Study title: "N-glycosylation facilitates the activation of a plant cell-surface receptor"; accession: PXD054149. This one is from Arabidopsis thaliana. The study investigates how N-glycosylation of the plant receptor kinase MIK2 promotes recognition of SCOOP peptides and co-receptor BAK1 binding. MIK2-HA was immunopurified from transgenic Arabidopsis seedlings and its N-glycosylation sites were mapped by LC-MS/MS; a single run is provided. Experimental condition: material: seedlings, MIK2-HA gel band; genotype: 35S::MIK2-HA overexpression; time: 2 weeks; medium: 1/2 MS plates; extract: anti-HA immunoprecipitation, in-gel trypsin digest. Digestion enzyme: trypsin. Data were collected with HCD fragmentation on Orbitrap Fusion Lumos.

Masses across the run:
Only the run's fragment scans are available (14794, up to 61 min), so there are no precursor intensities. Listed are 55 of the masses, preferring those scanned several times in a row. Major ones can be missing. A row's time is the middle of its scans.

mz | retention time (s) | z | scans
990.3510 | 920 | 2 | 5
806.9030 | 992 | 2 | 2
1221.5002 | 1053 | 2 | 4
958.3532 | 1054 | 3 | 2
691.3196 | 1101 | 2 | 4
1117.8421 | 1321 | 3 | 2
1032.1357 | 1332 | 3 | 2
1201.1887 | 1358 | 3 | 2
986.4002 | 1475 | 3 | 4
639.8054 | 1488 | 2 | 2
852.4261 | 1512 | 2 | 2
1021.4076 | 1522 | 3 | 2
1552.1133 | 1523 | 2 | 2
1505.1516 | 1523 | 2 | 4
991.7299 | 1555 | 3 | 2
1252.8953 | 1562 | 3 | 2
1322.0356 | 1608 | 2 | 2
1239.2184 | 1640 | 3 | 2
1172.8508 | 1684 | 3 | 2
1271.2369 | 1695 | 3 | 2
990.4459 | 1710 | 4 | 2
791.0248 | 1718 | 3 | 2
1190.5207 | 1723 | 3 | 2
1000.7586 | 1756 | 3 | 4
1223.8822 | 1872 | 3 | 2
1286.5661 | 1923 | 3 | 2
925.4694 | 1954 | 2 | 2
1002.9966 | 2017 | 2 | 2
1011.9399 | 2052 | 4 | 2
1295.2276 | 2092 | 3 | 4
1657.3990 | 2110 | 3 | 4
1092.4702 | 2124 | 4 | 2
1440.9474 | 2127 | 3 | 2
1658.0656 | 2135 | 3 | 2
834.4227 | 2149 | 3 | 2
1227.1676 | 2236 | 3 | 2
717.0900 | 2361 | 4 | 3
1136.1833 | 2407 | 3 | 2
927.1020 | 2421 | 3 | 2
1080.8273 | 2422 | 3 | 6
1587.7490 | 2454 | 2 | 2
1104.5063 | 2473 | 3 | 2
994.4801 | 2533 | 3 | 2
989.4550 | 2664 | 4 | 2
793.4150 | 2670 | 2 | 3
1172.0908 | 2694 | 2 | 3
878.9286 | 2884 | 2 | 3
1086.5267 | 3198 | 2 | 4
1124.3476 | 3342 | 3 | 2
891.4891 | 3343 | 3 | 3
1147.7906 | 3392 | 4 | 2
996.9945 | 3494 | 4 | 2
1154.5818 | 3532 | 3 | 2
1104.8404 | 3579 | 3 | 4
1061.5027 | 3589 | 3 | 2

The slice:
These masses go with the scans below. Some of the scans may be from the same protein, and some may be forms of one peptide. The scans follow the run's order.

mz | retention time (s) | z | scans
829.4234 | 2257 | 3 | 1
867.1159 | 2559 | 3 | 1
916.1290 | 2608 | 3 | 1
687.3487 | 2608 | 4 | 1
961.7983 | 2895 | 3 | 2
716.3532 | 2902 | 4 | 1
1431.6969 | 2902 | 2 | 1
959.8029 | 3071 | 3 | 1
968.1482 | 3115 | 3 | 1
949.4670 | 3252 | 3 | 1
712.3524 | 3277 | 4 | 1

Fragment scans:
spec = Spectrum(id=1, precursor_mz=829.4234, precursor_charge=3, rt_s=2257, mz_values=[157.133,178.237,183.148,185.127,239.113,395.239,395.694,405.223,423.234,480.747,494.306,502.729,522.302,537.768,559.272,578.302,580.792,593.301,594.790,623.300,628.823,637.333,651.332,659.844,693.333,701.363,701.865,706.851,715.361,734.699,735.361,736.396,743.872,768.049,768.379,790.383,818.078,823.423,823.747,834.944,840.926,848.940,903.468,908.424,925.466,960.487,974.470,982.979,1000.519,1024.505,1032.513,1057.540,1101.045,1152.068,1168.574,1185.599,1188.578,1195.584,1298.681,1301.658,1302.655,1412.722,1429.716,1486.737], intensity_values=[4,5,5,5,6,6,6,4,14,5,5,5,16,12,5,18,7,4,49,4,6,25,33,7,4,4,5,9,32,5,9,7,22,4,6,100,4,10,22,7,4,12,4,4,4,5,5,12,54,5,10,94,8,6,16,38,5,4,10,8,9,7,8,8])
Marked peaks: 578.302: y5, 693.333: y6 +D, 790.383: y7 +P, 395.694: y7²⁺, 903.468: y8 +I, 1000.519: y9 +P, 1057.540: y10 +G, 1185.599: y11 +Q, 593.301: y11²⁺, 1298.681: y12 +L, 1412.722: y13 +N, 925.466: y17²⁺, 982.979: y18²⁺ +D, 1032.513: y19²⁺ +V, 1101.045: y20²⁺ +H, 768.049: y21³⁺ +T, 185.127: b2 +AL, 423.234: b4 +TH, 522.302: b5 +V, 637.333: b6 +D, 736.396: b7 +V, 823.423: b8 +S, 960.487: b9 +H, 480.747: b9²⁺, 537.768: b10²⁺ +N, 1188.578: b11 +N, 594.790: b11²⁺, 1301.658: b12 +L, 651.332: b12²⁺, 1429.716: b13 +Q, 715.361: b13²⁺, 1486.737: b14 +G, 743.872: b14²⁺, 848.940: b16²⁺ +PI, 1168.574: y11-NH3, 974.470: y18-NH3²⁺, 405.223: b4-H2O, 706.851: b13-NH3²⁺, 735.361: b14-NH3²⁺, 157.133: a2, 395.239: a4, 494.306: a5, 823.747: p-NH3³⁺, 239.113: internal TH, 768.379: y21³⁺ iso1, 1302.655: b12 iso1
Call: ALTHVDVSHNNLQGPIPDNAAFR - firm, 99%

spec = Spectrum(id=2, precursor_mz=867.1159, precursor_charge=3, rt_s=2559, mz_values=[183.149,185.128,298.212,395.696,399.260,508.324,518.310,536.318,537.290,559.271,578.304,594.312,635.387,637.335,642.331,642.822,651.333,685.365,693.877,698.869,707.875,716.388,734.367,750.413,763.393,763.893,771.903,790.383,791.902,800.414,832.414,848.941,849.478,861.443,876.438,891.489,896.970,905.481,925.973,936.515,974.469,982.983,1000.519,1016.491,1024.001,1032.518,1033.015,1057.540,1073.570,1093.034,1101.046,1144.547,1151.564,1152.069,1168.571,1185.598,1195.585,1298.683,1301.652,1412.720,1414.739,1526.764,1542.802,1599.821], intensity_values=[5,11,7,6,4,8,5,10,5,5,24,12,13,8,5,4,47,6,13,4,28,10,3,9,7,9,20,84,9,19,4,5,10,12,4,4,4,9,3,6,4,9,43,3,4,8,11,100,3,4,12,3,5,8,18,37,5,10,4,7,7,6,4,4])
Relative to scan 1, the neutral mass is about 113.08 Da heavier. Shared peaks include that scan's y9, y10, y11, y12, y13, y18²⁺, y19²⁺ and y20²⁺. Shifted by that mass: that scan's b2 to 298.212 (b3 here), b4 to 536.318 (b5 here), b5 to 635.387 (b6 here), b6 to 750.413 (b7 here), b7 to 849.478 (b8 here).
Marked peaks: 578.304: y5, 790.383: y7 +PD, 395.696: y7²⁺, 1000.519: y9 +PI, 1057.540: y10 +G, 1185.598: y11 +Q, 1298.683: y12 +L, 1412.720: y13 +N, 1526.764: y14 +N, 763.893: y14²⁺, 832.414: y15²⁺ +H, 982.983: y18²⁺ +DVS, 1032.518: y19²⁺ +V, 1101.046: y20²⁺ +H, 1151.564: y21²⁺ +T, 185.128: b2 +LA, 298.212: b3 +L, 399.260: b4 +T, 536.318: b5 +H, 635.387: b6 +V, 750.413: b7 +D, 849.478: b8 +V, 936.515: b9 +S, 1073.570: b10 +H, 537.290: b10²⁺, 594.312: b11²⁺ +N, 1301.652: b12 +N, 651.333: b12²⁺, 1414.739: b13 +L, 707.875: b13²⁺, 1542.802: b14 +Q, 771.903: b14²⁺, 1599.821: b15 +G, 800.414: b15²⁺, 848.941: b16²⁺ +P, 905.481: b17²⁺ +I, 1168.571: y11-NH3, 974.469: y18-NH3²⁺, 1024.001: y19-NH3²⁺, 518.310: b5-H2O, 642.331: b12-H2O²⁺, 642.822: b12-NH3²⁺, 698.869: b13-H2O²⁺, 763.393: b14-NH3²⁺, 791.902: b15-NH3²⁺, 896.970: b17-NH3²⁺, 508.324: a5, 861.443: p-NH3³⁺, 1033.015: y19²⁺ iso1, 1152.069: y21²⁺ iso1
Call: LALTHVDVSHNNLQGPIPDNAAFR - firm, 99%

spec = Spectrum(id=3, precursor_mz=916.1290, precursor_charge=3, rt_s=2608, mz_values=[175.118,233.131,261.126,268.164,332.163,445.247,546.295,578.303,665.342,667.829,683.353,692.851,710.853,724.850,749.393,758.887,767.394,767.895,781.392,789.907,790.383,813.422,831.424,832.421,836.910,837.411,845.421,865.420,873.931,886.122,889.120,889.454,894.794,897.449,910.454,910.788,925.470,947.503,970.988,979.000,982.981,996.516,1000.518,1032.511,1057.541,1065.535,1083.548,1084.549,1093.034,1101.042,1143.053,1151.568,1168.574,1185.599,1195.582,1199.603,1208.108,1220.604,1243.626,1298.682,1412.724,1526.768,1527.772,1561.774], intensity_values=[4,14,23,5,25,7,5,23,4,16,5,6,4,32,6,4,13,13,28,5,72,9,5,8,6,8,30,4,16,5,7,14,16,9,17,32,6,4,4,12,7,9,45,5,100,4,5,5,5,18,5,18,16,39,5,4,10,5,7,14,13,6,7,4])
Against scan 2, this peptide measures about 147.04 Da heavier. Recurring here: scan 2's y12, y13, y14, y15²⁺, y18²⁺, y19²⁺, y20²⁺ and y21²⁺. Moved by the same mass: scan 2's b2 to 332.163 (b3 here), b3 to 445.247 (b4 here), b4 to 546.295 (b5 here), b5 to 683.353 (b6 here), b7 to 897.449 (b8 here).
Marked peaks: 175.118: y1 +R, 578.303: y5, 790.383: y7 +PD, 1000.518: y9 +PI, 1057.541: y10 +G, 1185.599: y11 +Q, 1298.682: y12 +L, 1412.724: y13 +N, 1526.768: y14 +N, 832.421: y15²⁺ +H, 925.470: y17²⁺ +VS, 982.981: y18²⁺ +D, 1032.511: y19²⁺ +V, 1101.042: y20²⁺ +H, 1151.568: y21²⁺ +T, 1208.108: y22²⁺ +L, 1243.626: y23²⁺ +A, 261.126: b2 +M[+15.9949]L, 332.163: b3 +A, 445.247: b4 +L, 546.295: b5 +T, 683.353: b6 +H, 897.449: b8 +VD, 996.516: b9 +V, 1083.548: b10 +S, 1220.604: b11 +H, 667.829: b12²⁺ +N, 724.850: b13²⁺ +N, 1561.774: b14 +L, 781.392: b14²⁺, 845.421: b15²⁺ +Q, 873.931: b16²⁺ +G, 979.000: b18²⁺ +PI, 1168.574: y11-NH3, 1143.053: y21-NH3²⁺, 1199.603: y22-NH3²⁺, 268.164: b3-CH4SO, 665.342: b6-H2O, 1065.535: b10-H2O, 836.910: b15-NH3²⁺, 865.420: b16-NH3²⁺, 233.131: a2, 894.794: p-CH4SO³⁺, 910.454: p-NH3³⁺, 837.411: b15-NH3²⁺ iso1, 910.788: p-NH3³⁺ iso1, 1084.549: b10 iso1, 1527.772: y14 iso1
Call: M[+15.9949]LALTHVDVSHNNLQGPIPDNAAFR - firm, 99%

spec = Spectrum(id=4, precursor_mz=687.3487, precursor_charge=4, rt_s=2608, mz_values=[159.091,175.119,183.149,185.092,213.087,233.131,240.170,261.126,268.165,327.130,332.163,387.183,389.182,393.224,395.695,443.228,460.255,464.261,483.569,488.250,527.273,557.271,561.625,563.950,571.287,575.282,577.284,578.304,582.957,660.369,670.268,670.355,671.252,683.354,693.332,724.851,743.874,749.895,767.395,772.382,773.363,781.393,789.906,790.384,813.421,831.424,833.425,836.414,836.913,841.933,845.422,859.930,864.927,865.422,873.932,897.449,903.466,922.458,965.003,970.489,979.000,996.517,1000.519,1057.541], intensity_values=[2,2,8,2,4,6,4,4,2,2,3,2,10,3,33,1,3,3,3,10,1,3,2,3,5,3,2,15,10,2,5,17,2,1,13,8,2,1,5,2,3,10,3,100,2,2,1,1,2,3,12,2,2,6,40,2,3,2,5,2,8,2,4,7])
Same neutral mass as scan 3, in a different charge state and at about the same time. Recurring here: scan 3's b15²⁺, b16²⁺, b18²⁺, y1, y5, y7, y9 and y10.
Marked peaks: 175.119: y1 +R, 393.224: y3 +AF, 464.261: y4 +A, 578.304: y5 +N, 693.332: y6 +D, 790.384: y7 +P, 395.695: y7²⁺, 903.466: y8 +I, 1000.519: y9 +P, 1057.541: y10 +G, 261.126: b2 +M[+15.9949]L, 332.163: b3 +A, 683.354: b6 +LTH, 897.449: b8 +VD, 996.517: b9 +V, 724.851: b13²⁺, 483.569: b13³⁺, 781.393: b14²⁺ +L, 845.422: b15²⁺ +Q, 563.950: b15³⁺, 873.932: b16²⁺ +G, 582.957: b16³⁺, 922.458: b17²⁺ +P, 979.000: b18²⁺ +I, 773.363: y7-NH3, 387.183: y7-NH3²⁺, 443.228: y8-H2O²⁺, 268.165: b3-CH4SO, 836.414: b15-H2O²⁺, 836.913: b15-NH3²⁺, 864.927: b16-H2O²⁺, 865.422: b16-NH3²⁺, 970.489: b18-NH3²⁺, 233.131: a2, 185.092: internal PD-CO, 213.087: internal PD, 327.130: internal PDN
Call: M[+15.9949]LALTHVDVSHNNLQGPIPDNAAFR - firm, 99%

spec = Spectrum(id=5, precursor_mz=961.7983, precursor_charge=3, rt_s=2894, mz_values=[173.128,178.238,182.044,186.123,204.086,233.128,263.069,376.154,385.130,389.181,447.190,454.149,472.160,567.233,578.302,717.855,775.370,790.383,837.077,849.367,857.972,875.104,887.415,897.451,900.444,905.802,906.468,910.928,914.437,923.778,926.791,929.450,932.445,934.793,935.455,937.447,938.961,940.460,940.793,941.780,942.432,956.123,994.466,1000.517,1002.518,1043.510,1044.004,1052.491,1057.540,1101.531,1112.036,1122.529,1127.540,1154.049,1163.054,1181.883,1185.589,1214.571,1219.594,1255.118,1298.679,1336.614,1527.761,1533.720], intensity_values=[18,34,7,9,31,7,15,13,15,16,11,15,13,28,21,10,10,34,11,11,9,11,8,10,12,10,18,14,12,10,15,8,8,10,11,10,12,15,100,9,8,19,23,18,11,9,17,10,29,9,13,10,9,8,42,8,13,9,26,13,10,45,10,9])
Marked peaks: 578.302: y5, 790.383: y7 +PD, 1000.517: y9 +PI, 1057.540: y10 +G, 1185.589: y11 +Q, 1298.679: y12 +L, 1043.510: y19²⁺, 1112.036: y20²⁺ +H, 263.069: b2 +DM[+15.9949], 376.154: b3 +L, 447.190: b4 +A, 897.451: b8, 942.432: b17²⁺, 1154.049: y21-NH3²⁺, 940.460: p-CH4SO³⁺, 956.123: p-NH3³⁺, 1044.004: y19²⁺ iso1
Call: DM[+15.9949]LALTHVDVSHNNLQGPIPDNAAFR with a sodium ion in place of a proton (+21.982 Da); the site is not settled - tentative, 40%

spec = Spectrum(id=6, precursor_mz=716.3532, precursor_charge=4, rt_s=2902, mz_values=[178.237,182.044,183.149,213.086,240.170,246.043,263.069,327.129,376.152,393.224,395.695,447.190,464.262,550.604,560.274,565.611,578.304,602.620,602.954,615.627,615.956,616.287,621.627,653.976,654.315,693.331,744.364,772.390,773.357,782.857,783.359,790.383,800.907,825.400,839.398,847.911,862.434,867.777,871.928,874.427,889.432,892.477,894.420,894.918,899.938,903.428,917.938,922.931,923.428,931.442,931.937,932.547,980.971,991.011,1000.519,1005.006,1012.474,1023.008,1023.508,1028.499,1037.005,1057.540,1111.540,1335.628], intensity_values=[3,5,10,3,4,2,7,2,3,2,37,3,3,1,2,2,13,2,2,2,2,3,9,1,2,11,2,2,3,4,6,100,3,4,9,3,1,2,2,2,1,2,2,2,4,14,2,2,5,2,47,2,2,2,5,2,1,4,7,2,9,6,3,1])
Marked peaks: 393.224: y3 +AFR, 464.262: y4 +A, 578.304: y5 +N, 693.331: y6 +D, 790.383: y7 +P, 395.695: y7²⁺, 1000.519: y9 +PI, 1057.540: y10 +G, 263.069: b2 +DM[+15.9949], 376.152: b3 +L, 447.190: b4 +A, 560.274: b5 +L, 1012.474: b9, 1111.540: b10 +V, 1335.628: b12 +SH, 782.857: b14²⁺ +NN[+0.9840], 839.398: b15²⁺ +L, 903.428: b16²⁺ +Q, 602.620: b16³⁺, 931.937: b17²⁺ +G, 621.627: b17³⁺, 653.976: b18³⁺ +P, 1037.005: b19²⁺ +I, 773.357: y7-NH3, 894.420: b16-H2O²⁺, 894.918: b16-NH3²⁺, 922.931: b17-H2O²⁺, 923.428: b17-NH3²⁺, 1028.499: b19-NH3²⁺, 213.086: internal PD, 327.129: internal PDN, 602.954: b16³⁺ iso1, 654.315: b18³⁺ iso1, 783.359: b14²⁺ iso1
Call: DM[+15.9949]LALTHVDVSHNN[+0.9840]LQGPIPDNAAFR - tentative, 50%; alternatively DM[+15.9949]LALTHVDVSHN[+0.9840]NLQGPIPDNAAFR - tentative, 50%
Localization is not certain.

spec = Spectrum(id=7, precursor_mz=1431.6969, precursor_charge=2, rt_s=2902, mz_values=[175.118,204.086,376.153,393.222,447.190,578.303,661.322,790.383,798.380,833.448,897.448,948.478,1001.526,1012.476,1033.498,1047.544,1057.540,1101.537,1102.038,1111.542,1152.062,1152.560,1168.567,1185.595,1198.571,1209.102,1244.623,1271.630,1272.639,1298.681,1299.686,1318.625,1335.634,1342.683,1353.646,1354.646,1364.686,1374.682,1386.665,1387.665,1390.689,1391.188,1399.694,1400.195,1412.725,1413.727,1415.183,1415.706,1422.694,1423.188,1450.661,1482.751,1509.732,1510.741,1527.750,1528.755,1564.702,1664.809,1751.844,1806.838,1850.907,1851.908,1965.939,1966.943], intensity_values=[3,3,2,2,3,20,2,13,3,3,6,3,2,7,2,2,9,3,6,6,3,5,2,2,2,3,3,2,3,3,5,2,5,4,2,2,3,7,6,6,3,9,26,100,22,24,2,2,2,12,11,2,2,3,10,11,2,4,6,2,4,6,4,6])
Compared with scan 4, the neutral mass is about 116.01 Da heavier. The peaks in common include that scan's y1, y3, y5, y7 and y10.
Marked peaks: 175.118: y1 +R, 393.222: y3 +AF, 578.303: y5 +NA, 790.383: y7 +PD, 1057.540: y10 +GPI, 1185.595: y11 +Q, 1298.681: y12 +L, 1412.725: y13 +N, 1527.750: y14 +N[+0.9840], 1664.809: y15 +H, 1751.844: y16 +S, 1850.907: y17 +V, 1965.939: y18 +D, 1101.537: y20²⁺ +HV, 1152.062: y21²⁺ +T, 376.153: b3 +DM[+15.9949]L, 447.190: b4 +A, 661.322: b6 +LT, 798.380: b7 +H, 897.448: b8 +V, 1012.476: b9 +D, 1111.542: b10 +V, 1198.571: b11 +S, 1335.634: b12 +H, 1450.661: b13 +N[+0.9840], 1564.702: b14 +N, 1168.567: y11-NH3, 1509.732: y14-H2O, 833.448: b8-CH4SO, 948.478: b9-CH4SO, 1047.544: b10-CH4SO, 1271.630: b12-CH4SO, 1386.665: b13-CH4SO, 1399.694: p-CH4SO²⁺, 1422.694: p-H2O²⁺, 1423.188: p-NH3²⁺, 1102.038: y20²⁺ iso1, 1152.560: y21²⁺ iso1, 1272.639: b12-CH4SO iso1, 1387.665: b13-CH4SO iso1, 1413.727: y13 iso1, 1510.741: y14-H2O iso1, 1528.755: y14 iso1, 1851.908: y17 iso1, 1966.943: y18 iso1
Call: DM[+15.9949]LALTHVDVSHN[+0.9840]NLQGPIPDNAAFR - firm, 99%

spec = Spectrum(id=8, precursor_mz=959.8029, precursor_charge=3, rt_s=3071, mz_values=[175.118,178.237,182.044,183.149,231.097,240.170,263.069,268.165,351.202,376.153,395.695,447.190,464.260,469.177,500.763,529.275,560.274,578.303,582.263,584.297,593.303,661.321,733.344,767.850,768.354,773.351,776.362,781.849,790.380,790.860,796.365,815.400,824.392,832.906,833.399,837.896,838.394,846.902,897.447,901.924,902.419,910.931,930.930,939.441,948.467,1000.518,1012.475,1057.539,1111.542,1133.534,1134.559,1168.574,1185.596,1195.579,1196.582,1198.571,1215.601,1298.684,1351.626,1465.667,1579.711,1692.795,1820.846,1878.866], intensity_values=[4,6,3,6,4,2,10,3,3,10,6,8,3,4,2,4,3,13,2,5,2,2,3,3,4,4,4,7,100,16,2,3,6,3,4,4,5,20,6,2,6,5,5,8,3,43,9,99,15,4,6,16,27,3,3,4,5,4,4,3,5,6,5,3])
Compared with scan 7, the neutral mass is about 15.01 Da heavier. Shared peaks include scan 7's b10, b11, y1, y5, y7, y10, y11 and y12. Moved by the same mass: scan 7's b13 to 1465.667, b14 to 1579.711.
Marked peaks: 175.118: y1 +R, 464.260: y4 +AAF, 578.303: y5 +N, 790.380: y7 +PD, 395.695: y7²⁺, 1000.518: y9 +PI, 500.763: y9²⁺, 1057.539: y10 +G, 529.275: y10²⁺, 1185.596: y11 +Q, 593.303: y11²⁺, 1298.684: y12 +L, 263.069: b2 +DM[+15.9949], 376.153: b3 +L, 447.190: b4 +A, 560.274: b5 +L, 661.321: b6 +T, 897.447: b8 +HV, 1012.475: b9 +D, 1111.542: b10 +V, 1198.571: b11 +S, 1351.626: b12 +H[+15.9949], 1465.667: b13 +N, 733.344: b13²⁺, 1579.711: b14 +N, 1692.795: b15 +L, 846.902: b15²⁺, 1820.846: b16 +Q, 910.931: b16²⁺, 939.441: b17²⁺ +G, 773.351: y7-NH3, 1168.574: y11-NH3, 584.297: y11-H2O²⁺, 781.849: b14-NH3²⁺, 837.896: b15-H2O²⁺, 838.394: b15-NH3²⁺, 901.924: b16-H2O²⁺, 902.419: b16-NH3²⁺, 930.930: b17-NH3²⁺, 268.165: internal GPI, 469.177: internal SH[+15.9949]NN
Call: DM[+15.9949]LALTHVDVSH[+15.9949]NNLQGPIPDNAAFR - fair, 75%

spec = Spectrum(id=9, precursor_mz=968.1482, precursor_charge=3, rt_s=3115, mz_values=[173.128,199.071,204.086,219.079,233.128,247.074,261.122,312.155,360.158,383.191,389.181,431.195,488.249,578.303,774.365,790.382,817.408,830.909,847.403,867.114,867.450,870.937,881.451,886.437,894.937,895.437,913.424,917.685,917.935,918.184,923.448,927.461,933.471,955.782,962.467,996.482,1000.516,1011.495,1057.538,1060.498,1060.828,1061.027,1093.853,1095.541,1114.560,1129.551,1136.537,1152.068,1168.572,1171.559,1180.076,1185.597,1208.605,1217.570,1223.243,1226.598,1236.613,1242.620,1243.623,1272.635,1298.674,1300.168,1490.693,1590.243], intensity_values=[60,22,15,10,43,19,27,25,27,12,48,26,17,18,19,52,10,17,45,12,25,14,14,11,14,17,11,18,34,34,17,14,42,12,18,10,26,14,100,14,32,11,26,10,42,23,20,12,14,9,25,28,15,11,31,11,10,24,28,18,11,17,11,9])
Compared with scan 3, this peptide measures about 156.06 Da heavier. The peaks in common include scan 3's y5. Shifted by that mass, divided by the ion's charge: scan 3's b15²⁺ to 923.448 (b17²⁺ here), y18²⁺ to 1061.027 (y19²⁺ here).
Marked peaks: 578.303: y5, 847.403: y7 +PD[+57.0215], 1057.538: y9 +PI, 1114.560: y10 +G, 1242.620: y11 +Q, 1011.495: y18²⁺, 1061.027: y19²⁺ +V, 1129.551: y20²⁺ +H, 1180.076: y21²⁺ +T, 1236.613: y22²⁺ +L, 247.074: b2 +DM, 360.158: b3 +L, 431.195: b4 +A, 881.451: b8, 996.482: b9 +D, 1095.541: b10 +V, 774.365: b14²⁺, 830.909: b15²⁺ +L, 894.937: b16²⁺ +Q, 923.448: b17²⁺ +G, 895.437: y16-H2O²⁺, 1171.559: y21-NH3²⁺, 219.079: a2, 962.467: p-NH3³⁺, 383.191: internal IPD[+57.0215], 1243.623: y11 iso1
Call: DMLALTHVDVSHNNLQGPIPD[+57.0215]NAAFR - fair, 70%

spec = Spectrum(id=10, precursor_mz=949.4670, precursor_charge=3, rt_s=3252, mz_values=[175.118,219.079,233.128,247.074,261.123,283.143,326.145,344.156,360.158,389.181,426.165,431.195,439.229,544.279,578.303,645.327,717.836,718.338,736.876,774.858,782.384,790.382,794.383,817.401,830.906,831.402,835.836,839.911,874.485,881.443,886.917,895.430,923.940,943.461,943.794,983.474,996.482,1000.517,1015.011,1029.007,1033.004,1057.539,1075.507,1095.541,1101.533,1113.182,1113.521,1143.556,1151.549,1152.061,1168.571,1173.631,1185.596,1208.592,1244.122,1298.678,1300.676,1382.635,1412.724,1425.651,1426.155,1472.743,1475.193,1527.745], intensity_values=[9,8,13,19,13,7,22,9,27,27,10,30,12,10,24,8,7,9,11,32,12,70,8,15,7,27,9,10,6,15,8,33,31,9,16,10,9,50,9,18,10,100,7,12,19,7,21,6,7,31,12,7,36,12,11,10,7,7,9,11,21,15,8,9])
Against scan 7, the neutral mass is about 16.00 Da lighter. Recurring here: scan 7's y7, y10, y11, y12, y13, y14, y20²⁺ and y21²⁺. Moved by the same mass: scan 7's b3 to 360.158, b4 to 431.195, b6 to 645.327, b7 to 782.384, b9 to 996.482.
Marked peaks: 175.118: y1 +R, 578.303: y5, 790.382: y7 +PD, 1000.517: y9 +PI, 1057.539: y10 +G, 1185.596: y11 +Q, 1298.678: y12 +L, 1412.724: y13 +N, 1527.745: y14 +N[+0.9840], 983.474: y18²⁺, 1033.004: y19²⁺ +V, 1101.533: y20²⁺ +H, 1152.061: y21²⁺ +T, 1208.592: y22²⁺ +L, 1244.122: y23²⁺ +A, 247.074: b2 +DM, 360.158: b3 +L, 431.195: b4 +A, 544.279: b5 +L, 645.327: b6 +T, 782.384: b7 +H, 996.482: b9 +VD, 1095.541: b10 +V, 717.836: b13²⁺ +SHN[+0.9840], 774.858: b14²⁺ +N, 831.402: b15²⁺ +L, 895.430: b16²⁺ +Q, 923.940: b17²⁺ +G, 1029.007: b19²⁺ +PI, 1168.571: y11-NH3, 1143.556: y21-NH3²⁺, 886.917: b16-NH3²⁺, 219.079: a2, 943.461: p-H2O³⁺, 943.794: p-NH3³⁺, 718.338: b13²⁺ iso1
Call: DMLALTHVDVSHN[+0.9840]NLQGPIPDNAAFR - firm, 98%

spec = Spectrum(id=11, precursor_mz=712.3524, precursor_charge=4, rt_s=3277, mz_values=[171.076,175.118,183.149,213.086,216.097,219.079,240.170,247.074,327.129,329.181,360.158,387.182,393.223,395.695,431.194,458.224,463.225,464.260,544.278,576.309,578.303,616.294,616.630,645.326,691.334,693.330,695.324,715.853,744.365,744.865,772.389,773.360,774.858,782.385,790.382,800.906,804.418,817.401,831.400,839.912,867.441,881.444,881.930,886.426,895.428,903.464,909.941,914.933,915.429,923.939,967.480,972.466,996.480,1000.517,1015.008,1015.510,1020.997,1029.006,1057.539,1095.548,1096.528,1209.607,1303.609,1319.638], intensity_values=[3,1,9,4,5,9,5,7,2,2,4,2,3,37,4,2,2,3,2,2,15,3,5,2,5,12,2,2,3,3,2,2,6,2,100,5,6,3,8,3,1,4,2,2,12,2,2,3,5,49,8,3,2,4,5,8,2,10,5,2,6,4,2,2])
Marked peaks: 175.118: y1 +R, 393.223: y3 +AF, 464.260: y4 +A, 578.303: y5 +N, 693.330: y6 +D, 790.382: y7 +P, 395.695: y7²⁺, 903.464: y8 +I, 1000.517: y9 +P, 1057.539: y10 +G, 867.441: y24³⁺, 247.074: b2 +DM, 360.158: b3 +L, 431.194: b4 +A, 544.278: b5 +L, 645.326: b6 +T, 782.385: b7 +H, 881.444: b8 +V, 996.480: b9 +D, 1095.548: b10 +V, 1319.638: b12 +SH, 774.858: b14²⁺ +N[+0.9840]N, 831.400: b15²⁺ +L, 895.428: b16²⁺ +Q, 923.939: b17²⁺ +G, 616.294: b17³⁺, 972.466: b18²⁺ +P, 1029.006: b19²⁺ +I, 773.360: y7-NH3, 387.182: y7-NH3²⁺, 914.933: b17-H2O²⁺, 915.429: b17-NH3²⁺, 219.079: a2, 213.086: internal PD, 327.129: internal PDN, 616.630: b17³⁺ iso1
Call: DMLALTHVDVSHN[+0.9840]NLQGPIPDNAAFR - tentative, 50%; alternatively DMLALTHVDVSHNN[+0.9840]LQGPIPDNAAFR - tentative, 50%
Localization is not certain.

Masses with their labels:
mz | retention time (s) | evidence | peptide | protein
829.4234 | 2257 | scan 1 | ALTHVDVSHNNLQGPIPDNAAFR | MIK2
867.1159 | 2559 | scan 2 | LALTHVDVSHNNLQGPIPDNAAFR | MIK2
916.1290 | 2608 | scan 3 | M[+15.9949]LALTHVDVSHNNLQGPIPDNAAFR | MIK2
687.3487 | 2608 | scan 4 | M[+15.9949]LALTHVDVSHNNLQGPIPDNAAFR | MIK2
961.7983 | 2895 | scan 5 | DM[+15.9949]LALTHVDVSHNNLQGPIPDNAAFR, carrying a sodium ion in place of a proton (+21.982 Da) at an undetermined site (only a guess) | MIK2, if the peptide is right
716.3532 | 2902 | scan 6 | DM[+15.9949]LALTHVDVSHNN[+0.9840]LQGPIPDNAAFR (site uncertain) | MIK2
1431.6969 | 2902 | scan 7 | DM[+15.9949]LALTHVDVSHN[+0.9840]NLQGPIPDNAAFR | MIK2
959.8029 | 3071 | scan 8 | DM[+15.9949]LALTHVDVSH[+15.9949]NNLQGPIPDNAAFR (uncertain) | MIK2, if the peptide is right
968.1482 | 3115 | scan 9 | DMLALTHVDVSHNNLQGPIPD[+57.0215]NAAFR (uncertain) | MIK2, if the peptide is right
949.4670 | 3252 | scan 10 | DMLALTHVDVSHN[+0.9840]NLQGPIPDNAAFR | MIK2
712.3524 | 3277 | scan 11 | DMLALTHVDVSHN[+0.9840]NLQGPIPDNAAFR (site uncertain) | MIK2

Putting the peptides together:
- Scans 1, 2, 3, 4, 6, 7, 10 and 11: 4 peptides of MDIS1-interacting receptor like kinase 2 (MIK2, Q8VZG8). These scans cover residues 644-669 of its 1045 residues. Scans 5, 8 and 9 may belong here too.